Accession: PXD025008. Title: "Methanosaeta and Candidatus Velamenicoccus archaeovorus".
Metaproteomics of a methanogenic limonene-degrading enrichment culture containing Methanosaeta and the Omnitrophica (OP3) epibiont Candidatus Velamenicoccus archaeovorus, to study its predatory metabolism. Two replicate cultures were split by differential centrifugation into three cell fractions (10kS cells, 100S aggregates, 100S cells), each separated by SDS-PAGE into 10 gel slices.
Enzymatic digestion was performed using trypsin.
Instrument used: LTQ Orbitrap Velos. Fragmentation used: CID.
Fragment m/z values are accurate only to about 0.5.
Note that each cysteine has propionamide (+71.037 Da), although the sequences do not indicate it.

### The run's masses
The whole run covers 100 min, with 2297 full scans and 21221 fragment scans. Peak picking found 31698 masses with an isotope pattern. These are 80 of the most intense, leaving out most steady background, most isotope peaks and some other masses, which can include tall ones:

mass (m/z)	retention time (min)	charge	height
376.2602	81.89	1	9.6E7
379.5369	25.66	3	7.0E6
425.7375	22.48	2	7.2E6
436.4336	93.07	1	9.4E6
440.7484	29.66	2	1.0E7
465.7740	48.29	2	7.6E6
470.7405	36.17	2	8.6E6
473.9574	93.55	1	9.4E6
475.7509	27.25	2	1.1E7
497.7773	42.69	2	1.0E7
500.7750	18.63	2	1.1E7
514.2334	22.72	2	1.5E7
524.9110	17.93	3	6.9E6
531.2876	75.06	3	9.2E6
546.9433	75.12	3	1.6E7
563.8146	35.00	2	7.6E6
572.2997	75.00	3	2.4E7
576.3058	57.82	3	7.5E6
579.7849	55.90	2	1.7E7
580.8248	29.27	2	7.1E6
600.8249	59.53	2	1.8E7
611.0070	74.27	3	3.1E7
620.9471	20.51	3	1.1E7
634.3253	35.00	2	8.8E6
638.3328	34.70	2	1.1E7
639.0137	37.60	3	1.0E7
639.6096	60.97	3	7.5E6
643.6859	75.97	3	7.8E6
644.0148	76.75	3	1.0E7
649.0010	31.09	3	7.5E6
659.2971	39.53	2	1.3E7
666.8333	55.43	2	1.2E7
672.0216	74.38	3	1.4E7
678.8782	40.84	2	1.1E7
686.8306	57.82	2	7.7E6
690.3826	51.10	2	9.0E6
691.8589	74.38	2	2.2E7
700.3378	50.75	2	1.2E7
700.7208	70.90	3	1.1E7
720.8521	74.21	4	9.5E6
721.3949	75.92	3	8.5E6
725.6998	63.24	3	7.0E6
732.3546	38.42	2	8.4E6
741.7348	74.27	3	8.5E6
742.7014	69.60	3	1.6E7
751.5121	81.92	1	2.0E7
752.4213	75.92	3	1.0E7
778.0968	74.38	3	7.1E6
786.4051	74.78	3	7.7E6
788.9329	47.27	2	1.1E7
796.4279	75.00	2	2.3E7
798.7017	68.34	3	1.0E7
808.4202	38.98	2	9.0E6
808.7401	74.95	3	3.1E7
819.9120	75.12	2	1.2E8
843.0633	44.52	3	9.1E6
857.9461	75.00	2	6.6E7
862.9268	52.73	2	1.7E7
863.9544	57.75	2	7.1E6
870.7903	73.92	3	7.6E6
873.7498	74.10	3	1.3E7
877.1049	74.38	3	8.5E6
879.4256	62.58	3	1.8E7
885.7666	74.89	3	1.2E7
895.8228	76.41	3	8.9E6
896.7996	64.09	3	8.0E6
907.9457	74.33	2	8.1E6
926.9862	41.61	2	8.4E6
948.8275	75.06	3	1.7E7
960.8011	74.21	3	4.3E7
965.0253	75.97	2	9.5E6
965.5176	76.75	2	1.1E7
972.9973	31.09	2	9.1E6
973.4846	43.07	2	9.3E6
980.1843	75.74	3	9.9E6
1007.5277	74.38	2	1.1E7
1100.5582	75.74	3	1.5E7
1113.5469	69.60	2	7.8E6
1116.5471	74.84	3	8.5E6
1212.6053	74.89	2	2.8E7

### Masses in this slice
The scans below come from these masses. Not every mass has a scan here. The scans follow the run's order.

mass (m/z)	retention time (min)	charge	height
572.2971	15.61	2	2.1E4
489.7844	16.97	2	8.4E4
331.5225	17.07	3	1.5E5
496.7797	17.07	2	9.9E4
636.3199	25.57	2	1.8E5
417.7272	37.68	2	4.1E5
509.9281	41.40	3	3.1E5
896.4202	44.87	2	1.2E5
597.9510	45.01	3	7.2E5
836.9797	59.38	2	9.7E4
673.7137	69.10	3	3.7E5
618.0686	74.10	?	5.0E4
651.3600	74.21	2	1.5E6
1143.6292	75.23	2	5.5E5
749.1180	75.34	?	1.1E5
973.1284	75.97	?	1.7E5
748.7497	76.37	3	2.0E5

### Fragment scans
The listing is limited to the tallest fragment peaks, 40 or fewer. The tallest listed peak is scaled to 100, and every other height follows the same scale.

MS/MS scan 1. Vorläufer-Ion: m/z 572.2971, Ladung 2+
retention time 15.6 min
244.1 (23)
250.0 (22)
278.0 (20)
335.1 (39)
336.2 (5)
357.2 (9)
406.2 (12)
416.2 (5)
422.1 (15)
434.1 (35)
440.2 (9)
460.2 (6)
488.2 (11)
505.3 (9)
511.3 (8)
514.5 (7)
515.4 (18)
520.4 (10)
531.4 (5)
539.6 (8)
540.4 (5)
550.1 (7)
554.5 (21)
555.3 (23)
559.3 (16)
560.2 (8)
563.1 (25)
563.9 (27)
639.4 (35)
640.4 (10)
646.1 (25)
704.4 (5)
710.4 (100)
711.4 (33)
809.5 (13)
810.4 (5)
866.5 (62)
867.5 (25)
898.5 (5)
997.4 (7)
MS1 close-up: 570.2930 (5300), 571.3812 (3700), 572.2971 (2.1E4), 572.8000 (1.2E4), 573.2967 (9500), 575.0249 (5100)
Putative peptide: NYGVAAGAGHVK [99%]
Annotation: {"y8": 710.4, "y10": 866.5, "b3": 335.1, "y7": 639.4, "b4 or y10 2+": 434.1, "y8 M+1": 711.4, "y10 M+1": 867.5, "precursor-H2O 2+": 563.1, "a2": 250.0, "b2": 278.0, "y11 2+": 515.4, "b6-NH3": 559.3, "y4-H2O": 422.1, "y9": 809.5, "a4": 406.2, "b5-NH3": 488.2, "y7 M+1": 640.4, "y4": 440.2, "b5": 505.3, "y5": 511.3, "b6-NH3 M+1": 560.2, "b11": 997.4, "b10": 898.5, "y9 M+1": 810.4, "b8": 704.4, "b4-H2O": 416.2}

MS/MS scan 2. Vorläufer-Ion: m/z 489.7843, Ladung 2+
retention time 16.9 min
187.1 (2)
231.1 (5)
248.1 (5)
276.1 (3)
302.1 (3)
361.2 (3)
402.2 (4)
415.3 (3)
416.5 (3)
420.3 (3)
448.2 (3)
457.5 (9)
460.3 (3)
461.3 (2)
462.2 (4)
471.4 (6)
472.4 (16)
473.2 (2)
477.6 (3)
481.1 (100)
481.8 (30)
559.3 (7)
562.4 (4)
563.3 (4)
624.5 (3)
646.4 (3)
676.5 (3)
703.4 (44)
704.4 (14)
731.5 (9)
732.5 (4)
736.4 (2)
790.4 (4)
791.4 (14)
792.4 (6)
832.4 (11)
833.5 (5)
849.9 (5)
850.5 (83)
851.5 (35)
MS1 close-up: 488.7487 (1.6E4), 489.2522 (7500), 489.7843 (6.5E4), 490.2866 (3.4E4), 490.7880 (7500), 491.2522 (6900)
Putative peptide: KFGSPTITK [99%]
Annotation: {"precursor-H2O 2+": 481.1, "y8": 850.5, "y7": 703.4, "y8 M+1": 851.5, "y7 M+1": 704.4, "b8": 832.4, "b7": 731.5, "y5": 559.3, "y2-NH3": 231.1, "b7 M+1": 732.5, "y4": 462.2, "b4-H2O": 402.2, "b2": 276.1, "b4": 420.3, "y6": 646.4, "y3": 361.2}

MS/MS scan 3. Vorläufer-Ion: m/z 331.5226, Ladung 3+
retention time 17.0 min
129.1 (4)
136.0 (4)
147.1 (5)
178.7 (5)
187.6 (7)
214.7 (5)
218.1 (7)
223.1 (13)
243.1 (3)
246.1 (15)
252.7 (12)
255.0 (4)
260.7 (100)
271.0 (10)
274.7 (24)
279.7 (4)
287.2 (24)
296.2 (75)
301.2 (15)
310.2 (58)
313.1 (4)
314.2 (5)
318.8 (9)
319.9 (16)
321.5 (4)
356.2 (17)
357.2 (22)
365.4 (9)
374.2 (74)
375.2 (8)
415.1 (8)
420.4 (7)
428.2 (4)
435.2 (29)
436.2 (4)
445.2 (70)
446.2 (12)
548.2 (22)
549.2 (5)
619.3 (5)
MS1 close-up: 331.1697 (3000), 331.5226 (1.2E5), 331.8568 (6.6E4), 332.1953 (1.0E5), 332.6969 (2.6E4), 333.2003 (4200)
Putative peptide: YRDLAQVK [99%]
Annotation: {"y3": 374.2, "y4": 445.2, "b5 2+": 310.2, "b3": 435.2, "b4 2+": 274.7, "b4": 548.2, "y3-NH3": 357.2, "y3-H2O": 356.2, "b5-H2O 2+": 301.2, "y2": 246.1, "y4 2+": 223.1, "y4 M+1": 446.2, "b6-H2O 2+": 365.4, "y3 M+1": 375.2, "y3 2+": 187.6, "b3 2+": 218.1, "b5": 619.3, "y1": 147.1, "b4 M+1": 549.2, "b3 M+1": 436.2, "y5 2+": 279.7, "y1-H2O": 129.1, "y4-NH3": 428.2}

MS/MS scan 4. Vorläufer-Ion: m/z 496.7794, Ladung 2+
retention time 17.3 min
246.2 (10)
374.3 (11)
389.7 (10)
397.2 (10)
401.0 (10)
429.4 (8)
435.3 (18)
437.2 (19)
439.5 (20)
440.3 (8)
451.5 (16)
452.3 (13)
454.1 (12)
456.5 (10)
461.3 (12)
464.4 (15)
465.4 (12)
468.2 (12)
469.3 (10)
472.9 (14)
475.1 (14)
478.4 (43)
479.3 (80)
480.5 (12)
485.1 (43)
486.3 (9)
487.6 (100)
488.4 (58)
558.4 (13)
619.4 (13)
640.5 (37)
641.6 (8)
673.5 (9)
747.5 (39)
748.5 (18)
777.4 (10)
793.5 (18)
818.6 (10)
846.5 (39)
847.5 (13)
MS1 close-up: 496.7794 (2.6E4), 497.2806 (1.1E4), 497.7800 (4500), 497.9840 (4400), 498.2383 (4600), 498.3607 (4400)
The same neutral mass as scan 3, at another charge and at about the same time. The peaks in common include that scan's b3, b5, y2 and y3.
Putative peptide: YRDLAQVK [95%]
Annotation: {"precursor-H2O 2+": 487.6, "b7": 846.5, "b6": 747.5, "b6 M+1": 748.5, "b3": 435.3, "y5": 558.4, "b5": 619.4, "b7 M+1": 847.5, "y3": 374.3, "y2": 246.2, "y6": 673.5}

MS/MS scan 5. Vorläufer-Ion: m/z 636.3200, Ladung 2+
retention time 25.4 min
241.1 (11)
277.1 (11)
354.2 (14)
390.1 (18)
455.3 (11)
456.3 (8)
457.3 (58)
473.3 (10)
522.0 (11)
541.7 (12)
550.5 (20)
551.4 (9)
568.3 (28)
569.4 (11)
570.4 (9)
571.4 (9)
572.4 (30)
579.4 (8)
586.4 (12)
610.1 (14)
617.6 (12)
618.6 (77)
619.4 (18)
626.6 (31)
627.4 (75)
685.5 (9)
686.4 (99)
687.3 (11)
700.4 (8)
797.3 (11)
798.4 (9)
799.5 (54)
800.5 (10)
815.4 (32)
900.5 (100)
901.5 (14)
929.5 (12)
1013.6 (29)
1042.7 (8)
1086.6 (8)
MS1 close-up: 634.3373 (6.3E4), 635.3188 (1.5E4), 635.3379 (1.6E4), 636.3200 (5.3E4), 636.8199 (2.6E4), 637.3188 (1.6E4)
Putative peptide: NGSLTINDPQGR [99%]
Annotation: {"y8": 900.5, "y6": 686.4, "precursor-H2O 2+": 627.4, "y4": 457.3, "y7": 799.5, "b8": 815.4, "y5": 572.4, "y9": 1013.6, "b6-H2O": 568.3, "y8 M+1": 901.5, "b4-H2O": 354.2, "b6": 586.4, "y6 M+1": 687.3, "b5-H2O": 455.3, "b3-H2O": 241.1, "y7 M+1": 800.5, "b5": 473.3, "b7": 700.4, "y11 2+": 579.4}

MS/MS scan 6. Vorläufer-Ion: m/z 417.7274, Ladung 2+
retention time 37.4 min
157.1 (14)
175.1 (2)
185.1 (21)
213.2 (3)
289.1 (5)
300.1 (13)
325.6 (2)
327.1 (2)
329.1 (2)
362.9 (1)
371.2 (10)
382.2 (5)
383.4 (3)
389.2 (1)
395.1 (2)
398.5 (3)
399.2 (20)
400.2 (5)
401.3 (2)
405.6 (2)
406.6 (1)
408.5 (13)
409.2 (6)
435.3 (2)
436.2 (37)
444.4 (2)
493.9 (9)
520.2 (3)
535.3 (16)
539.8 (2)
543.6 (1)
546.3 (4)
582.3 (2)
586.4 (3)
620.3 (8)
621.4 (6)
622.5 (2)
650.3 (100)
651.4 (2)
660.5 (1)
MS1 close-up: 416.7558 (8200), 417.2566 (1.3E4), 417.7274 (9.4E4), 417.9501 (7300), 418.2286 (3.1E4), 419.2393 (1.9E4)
Putative peptide: ALDVFNR [99%]
Annotation: {"y5": 650.3, "y3": 436.2, "b2": 185.1, "b4": 399.2, "y4": 535.3, "a2 or y1-H2O": 157.1, "b3": 300.1, "precursor-H2O 2+": 408.5, "a4": 371.2, "b4 M+1": 400.2, "y2": 289.1, "b5": 546.3, "y5 M+1": 651.4, "y1": 175.1}

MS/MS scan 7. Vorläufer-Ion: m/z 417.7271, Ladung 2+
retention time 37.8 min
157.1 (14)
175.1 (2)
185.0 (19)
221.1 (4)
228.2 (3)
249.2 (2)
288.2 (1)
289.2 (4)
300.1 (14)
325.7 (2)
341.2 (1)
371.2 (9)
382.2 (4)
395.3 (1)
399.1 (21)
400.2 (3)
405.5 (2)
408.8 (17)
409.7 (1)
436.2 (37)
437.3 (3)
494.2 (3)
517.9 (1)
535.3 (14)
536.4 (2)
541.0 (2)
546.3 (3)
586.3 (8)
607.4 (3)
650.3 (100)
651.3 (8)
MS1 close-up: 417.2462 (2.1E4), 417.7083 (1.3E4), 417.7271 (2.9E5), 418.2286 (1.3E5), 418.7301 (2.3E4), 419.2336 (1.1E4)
Same precursor as scan 6 and at about the same time. The peaks in common include that scan's b3, b4, b5, y1, y2, y3, y4 and y5.
Putative peptide: ALDVFNR [99%]
Annotation: {"y5": 650.3, "y3": 436.2, "b4": 399.1, "b2": 185.0, "precursor-H2O 2+": 408.8, "y1-H2O or a2": 157.1, "y4": 535.3, "b3": 300.1, "y5 M+1": 651.3, "y2": 289.2, "b4 M+1": 400.2, "b5": 546.3, "y3 M+1": 437.3, "y4 M+1": 536.4, "y1": 175.1}

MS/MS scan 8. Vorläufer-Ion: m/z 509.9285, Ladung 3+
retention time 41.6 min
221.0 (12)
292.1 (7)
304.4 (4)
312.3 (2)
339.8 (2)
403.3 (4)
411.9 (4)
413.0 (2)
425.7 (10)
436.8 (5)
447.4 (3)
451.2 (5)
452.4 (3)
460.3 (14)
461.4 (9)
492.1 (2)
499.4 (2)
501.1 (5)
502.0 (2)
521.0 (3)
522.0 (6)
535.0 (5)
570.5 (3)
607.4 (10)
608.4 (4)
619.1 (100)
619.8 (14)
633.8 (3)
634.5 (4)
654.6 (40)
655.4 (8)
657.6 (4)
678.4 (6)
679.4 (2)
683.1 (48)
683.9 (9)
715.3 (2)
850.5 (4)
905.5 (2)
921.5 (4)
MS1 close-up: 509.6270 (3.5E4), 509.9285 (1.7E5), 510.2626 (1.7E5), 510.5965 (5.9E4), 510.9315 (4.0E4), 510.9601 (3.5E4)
Putative peptide: YGAPPHGGIAFGLDR [99%]
Annotation: {"y12 2+": 619.1, "y14 2+": 683.1, "y13 2+": 654.6, "y4": 460.3, "b2": 221.0, "y5": 607.4, "b9 2+": 425.7, "b3": 292.1, "y10 2+": 522.0, "y6": 678.4, "b11 2+": 535.0, "y5 2+": 304.4, "b9": 850.5, "y5 M+1": 608.4, "y3": 403.3, "b10": 921.5, "y11 2+": 570.5, "y6 M+1": 679.4, "b6 2+": 312.3, "y9": 905.5}

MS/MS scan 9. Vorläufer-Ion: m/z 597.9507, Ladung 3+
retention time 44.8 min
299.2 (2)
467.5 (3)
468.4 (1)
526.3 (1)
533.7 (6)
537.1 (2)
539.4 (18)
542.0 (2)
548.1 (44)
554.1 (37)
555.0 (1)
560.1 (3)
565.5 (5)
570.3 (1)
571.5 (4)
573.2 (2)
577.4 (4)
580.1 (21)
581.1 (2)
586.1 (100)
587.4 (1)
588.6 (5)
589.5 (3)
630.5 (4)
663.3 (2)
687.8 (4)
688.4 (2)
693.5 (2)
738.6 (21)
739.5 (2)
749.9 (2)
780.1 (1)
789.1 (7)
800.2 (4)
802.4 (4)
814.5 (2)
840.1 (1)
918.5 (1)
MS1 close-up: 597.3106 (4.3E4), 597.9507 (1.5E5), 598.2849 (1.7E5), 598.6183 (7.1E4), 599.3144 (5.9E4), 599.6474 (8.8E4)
Putative peptide: GGTTTDGEGTLFEHLEK [90%]
Annotation: {"y15-H2O 3+": 554.1, "y13 2+": 738.6, "y14 2+": 789.1, "y11 2+": 630.5, "y12 2+": 687.8, "y6": 802.4, "b16-H2O 2+": 814.5}

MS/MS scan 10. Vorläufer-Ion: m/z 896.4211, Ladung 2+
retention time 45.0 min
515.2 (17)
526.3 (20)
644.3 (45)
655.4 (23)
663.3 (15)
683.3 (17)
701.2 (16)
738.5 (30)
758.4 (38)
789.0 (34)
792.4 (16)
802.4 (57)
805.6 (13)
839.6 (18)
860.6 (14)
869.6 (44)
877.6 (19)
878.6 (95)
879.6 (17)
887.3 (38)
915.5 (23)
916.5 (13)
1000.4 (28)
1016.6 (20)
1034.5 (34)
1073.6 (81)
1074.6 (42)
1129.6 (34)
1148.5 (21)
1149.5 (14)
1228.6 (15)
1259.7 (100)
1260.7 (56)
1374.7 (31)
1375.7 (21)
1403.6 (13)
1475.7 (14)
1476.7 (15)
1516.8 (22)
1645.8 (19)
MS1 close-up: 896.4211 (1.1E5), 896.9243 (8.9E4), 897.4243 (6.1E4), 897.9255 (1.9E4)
Same neutral mass as scan 9, at another charge and at about the same time. The peaks in common include that scan's y6, y13 2+ and y14 2+.
Putative peptide: GGTTTDGEGTLFEHLEK [99%]
Annotation: {"y11": 1259.7, "y9": 1073.6, "y6": 802.4, "y11 M+1": 1260.7, "y9 M+1": 1074.6, "precursor-H2O 2+": 887.3, "b9-H2O": 758.4, "y14 2+": 789.0, "y12": 1374.7, "y13 2+": 738.5, "y5": 655.4, "y7": 915.5, "b15": 1516.8, "y12 M+1": 1375.7, "y8": 1016.6, "y4": 526.3, "b16": 1645.8, "y15 2+": 839.6, "b6-H2O": 515.2, "b8-H2O": 701.2, "y13 M+1": 1476.7, "y13": 1475.7, "y7 M+1": 916.5, "b14": 1403.6}

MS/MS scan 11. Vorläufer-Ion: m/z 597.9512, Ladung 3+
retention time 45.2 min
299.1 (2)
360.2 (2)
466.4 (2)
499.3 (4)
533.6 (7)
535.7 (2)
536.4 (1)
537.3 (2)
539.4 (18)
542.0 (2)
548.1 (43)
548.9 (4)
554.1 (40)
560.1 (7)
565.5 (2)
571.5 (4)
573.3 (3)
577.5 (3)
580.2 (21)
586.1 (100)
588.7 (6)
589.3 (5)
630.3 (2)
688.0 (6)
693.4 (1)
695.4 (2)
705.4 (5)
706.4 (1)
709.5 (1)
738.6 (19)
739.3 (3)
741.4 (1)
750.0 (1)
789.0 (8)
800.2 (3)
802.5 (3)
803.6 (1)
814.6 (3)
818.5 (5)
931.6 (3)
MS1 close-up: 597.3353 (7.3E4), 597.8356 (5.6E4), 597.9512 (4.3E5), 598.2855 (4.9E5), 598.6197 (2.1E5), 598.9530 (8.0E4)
The same precursor as scan 9 and at about the same time. Shared peaks include that scan's y6, y11 2+, y12 2+, y13 2+ and y14 2+.
Putative peptide: GGTTTDGEGTLFEHLEK [90%]
Annotation: {"y15-H2O 3+": 554.1, "y13 2+": 738.6, "y14 2+": 789.0, "y12 2+": 688.0, "y6": 802.5, "y11 2+": 630.3, "b8 2+": 360.2, "y9 2+": 537.3, "y6 M+1": 803.6}

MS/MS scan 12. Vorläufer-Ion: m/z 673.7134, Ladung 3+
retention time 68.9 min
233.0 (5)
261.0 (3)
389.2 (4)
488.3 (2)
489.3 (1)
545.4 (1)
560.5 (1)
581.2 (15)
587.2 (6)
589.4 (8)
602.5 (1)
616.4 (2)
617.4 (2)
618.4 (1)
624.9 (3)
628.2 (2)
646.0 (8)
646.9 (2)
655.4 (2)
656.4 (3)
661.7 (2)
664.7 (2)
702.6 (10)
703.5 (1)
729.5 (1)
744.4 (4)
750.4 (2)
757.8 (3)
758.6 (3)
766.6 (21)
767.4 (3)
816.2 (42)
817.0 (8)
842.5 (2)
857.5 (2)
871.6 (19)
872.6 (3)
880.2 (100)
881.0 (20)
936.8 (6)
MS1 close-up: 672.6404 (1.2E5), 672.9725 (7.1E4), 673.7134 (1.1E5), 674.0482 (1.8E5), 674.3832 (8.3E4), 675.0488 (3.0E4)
Putative peptide: FLQVQLIGEQLGGDVFKK [99%]
Annotation: {"y16 2+": 880.2, "y15 2+": 816.2, "y14 2+": 766.6, "y13 2+": 702.6, "y12 2+": 646.0, "y11 2+": 589.4, "y16 3+": 587.2, "a2": 233.0, "b3": 389.2, "y17 3+": 624.9, "b2": 261.0, "y7": 750.4, "b4": 488.3}

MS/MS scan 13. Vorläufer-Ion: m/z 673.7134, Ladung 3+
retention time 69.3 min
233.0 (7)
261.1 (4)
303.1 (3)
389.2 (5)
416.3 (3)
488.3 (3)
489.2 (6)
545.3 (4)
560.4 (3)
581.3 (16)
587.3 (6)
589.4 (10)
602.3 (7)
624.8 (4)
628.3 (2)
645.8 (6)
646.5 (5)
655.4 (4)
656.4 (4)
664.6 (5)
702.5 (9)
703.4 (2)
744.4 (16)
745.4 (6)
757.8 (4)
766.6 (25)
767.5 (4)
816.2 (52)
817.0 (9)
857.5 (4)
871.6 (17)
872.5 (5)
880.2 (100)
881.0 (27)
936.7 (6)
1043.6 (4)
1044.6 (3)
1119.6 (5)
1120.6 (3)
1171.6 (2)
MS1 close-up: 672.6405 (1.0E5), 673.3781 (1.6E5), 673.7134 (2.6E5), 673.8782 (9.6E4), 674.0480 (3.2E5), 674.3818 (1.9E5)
Same precursor as scan 12 and at about the same time. Recurring here: scan 12's b3, b4, y11 2+, y12 2+, y13 2+, y14 2+, y15 2+ and y16 2+.
Putative peptide: FLQVQLIGEQLGGDVFKK [90%]
Annotation: {"y16 2+": 880.2, "y15 2+": 816.2, "y14 2+": 766.6, "y16-H2O 3+ or y11-NH3 2+": 581.3, "y11 2+": 589.4, "y13 2+": 702.5, "a2": 233.0, "y17 2+": 936.7, "y12 2+": 645.8, "b3": 389.2, "b2": 261.1, "b4": 488.3}

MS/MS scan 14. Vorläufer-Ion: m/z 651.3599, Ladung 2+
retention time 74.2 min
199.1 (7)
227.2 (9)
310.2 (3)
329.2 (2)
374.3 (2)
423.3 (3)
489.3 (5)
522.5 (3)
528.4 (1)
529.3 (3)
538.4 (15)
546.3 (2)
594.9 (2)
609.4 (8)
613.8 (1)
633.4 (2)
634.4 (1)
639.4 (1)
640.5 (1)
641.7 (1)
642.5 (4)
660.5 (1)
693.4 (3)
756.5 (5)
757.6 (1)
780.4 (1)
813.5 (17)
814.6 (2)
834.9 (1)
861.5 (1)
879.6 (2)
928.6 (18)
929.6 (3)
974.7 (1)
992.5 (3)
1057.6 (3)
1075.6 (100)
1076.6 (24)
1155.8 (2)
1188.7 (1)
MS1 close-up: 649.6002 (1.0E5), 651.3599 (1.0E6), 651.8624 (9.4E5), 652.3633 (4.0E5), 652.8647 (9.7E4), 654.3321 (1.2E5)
Putative peptide: LIFDGFSVLYK [99%]
Annotation: {"y9": 1075.6, "y9 M+1": 1076.6, "y8": 928.6, "y7": 813.5, "y9 2+": 538.4, "b2": 227.2, "y5": 609.4, "a2": 199.1, "y6": 756.5, "b4": 489.3, "precursor-H2O 2+": 642.5, "b9": 992.5, "y8 M+1": 929.6, "y9-H2O": 1057.6, "y3": 423.3, "b6": 693.4, "y2": 310.2, "y4": 522.5, "b10": 1155.8, "b5": 546.3, "y7 M+1": 814.6, "b3": 374.3, "b5-H2O": 528.4, "b7": 780.4, "y6 M+1": 757.6, "b8-H2O": 861.5}

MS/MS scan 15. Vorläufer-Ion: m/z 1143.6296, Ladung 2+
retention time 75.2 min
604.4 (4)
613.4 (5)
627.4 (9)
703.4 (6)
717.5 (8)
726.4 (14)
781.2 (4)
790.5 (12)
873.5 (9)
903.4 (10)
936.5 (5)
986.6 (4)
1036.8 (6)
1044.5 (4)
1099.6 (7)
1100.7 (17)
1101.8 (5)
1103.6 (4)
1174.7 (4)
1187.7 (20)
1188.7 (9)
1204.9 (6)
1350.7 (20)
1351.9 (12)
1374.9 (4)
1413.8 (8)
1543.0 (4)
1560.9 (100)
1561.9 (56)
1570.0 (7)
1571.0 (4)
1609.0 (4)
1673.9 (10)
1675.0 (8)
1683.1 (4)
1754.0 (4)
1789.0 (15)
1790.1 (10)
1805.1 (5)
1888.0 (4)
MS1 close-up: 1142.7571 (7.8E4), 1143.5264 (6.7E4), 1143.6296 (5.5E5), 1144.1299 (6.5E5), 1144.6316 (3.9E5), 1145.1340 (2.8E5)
Putative peptide: VDALVDLPIYSGGLGVLAGDTIK [99%]
Annotation: {"y16": 1560.9, "y16 M+1": 1561.9, "y13": 1187.7, "y14": 1350.7, "y12": 1100.7, "y18": 1789.0, "b7": 726.4, "y14 M+1": 1351.9, "y17": 1673.9, "y18 M+1": 1790.1, "y9": 873.5, "y13 M+1": 1188.7, "y7": 717.5, "y17 M+1": 1675.0, "b14": 1413.8, "b10": 1099.6, "b16": 1570.0, "y21 2+": 1036.8, "b6": 613.4, "b9": 936.5, "y12 M+1": 1101.8, "y6": 604.4, "y10": 986.6, "b17": 1683.1, "y19": 1888.0, "y16 2+": 781.2, "b18": 1754.0, "b16 M+1": 1571.0}

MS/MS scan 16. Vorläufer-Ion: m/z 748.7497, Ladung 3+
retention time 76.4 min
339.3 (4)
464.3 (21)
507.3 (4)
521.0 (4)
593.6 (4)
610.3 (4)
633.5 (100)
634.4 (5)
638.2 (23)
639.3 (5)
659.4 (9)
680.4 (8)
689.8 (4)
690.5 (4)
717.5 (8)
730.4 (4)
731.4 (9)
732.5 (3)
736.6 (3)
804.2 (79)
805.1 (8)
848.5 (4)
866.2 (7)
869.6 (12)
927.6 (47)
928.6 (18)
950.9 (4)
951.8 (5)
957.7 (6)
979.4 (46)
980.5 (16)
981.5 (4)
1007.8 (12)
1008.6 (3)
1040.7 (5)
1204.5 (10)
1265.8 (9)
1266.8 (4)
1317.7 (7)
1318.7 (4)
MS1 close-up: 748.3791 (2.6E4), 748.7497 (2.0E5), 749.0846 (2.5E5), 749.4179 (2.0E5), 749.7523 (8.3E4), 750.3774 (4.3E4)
Putative peptide: VMLYMPMIPQLPIAMLAIAK [90%]
Annotation: {"y12 2+": 633.5, "y15 2+": 804.2, "y9": 927.6, "b8": 979.4, "b5": 638.2, "y9 2+": 464.3, "y9 M+1": 928.6, "b8 M+1": 980.5, "y16 2+": 869.6, "y18 2+": 1007.8, "b10": 1204.5, "y12": 1265.8, "b11 2+": 659.4, "y7": 717.5, "b11": 1317.7, "b17 2+": 957.7, "b5 M+1": 639.3, "y12 M+1": 1266.8, "y10 2+": 521.0, "a5": 610.3, "y17 2+": 950.9, "b11 M+1": 1318.7, "b7-H2O": 848.5, "b4": 507.3, "y13 2+": 689.8}

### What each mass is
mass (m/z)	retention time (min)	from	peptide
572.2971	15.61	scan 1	NYGVAAGAGHVK
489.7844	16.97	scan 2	KFGSPTITK
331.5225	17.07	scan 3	YRDLAQVK
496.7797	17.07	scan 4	YRDLAQVK
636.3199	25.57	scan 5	NGSLTINDPQGR
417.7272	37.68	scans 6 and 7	ALDVFNR
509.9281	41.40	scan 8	YGAPPHGGIAFGLDR
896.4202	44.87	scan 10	GGTTTDGEGTLFEHLEK
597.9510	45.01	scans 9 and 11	GGTTTDGEGTLFEHLEK
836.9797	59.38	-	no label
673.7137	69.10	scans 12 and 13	FLQVQLIGEQLGGDVFKK
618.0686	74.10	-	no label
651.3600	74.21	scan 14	LIFDGFSVLYK
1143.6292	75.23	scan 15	VDALVDLPIYSGGLGVLAGDTIK
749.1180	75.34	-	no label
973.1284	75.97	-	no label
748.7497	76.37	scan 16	VMLYMPMIPQLPIAMLAIAK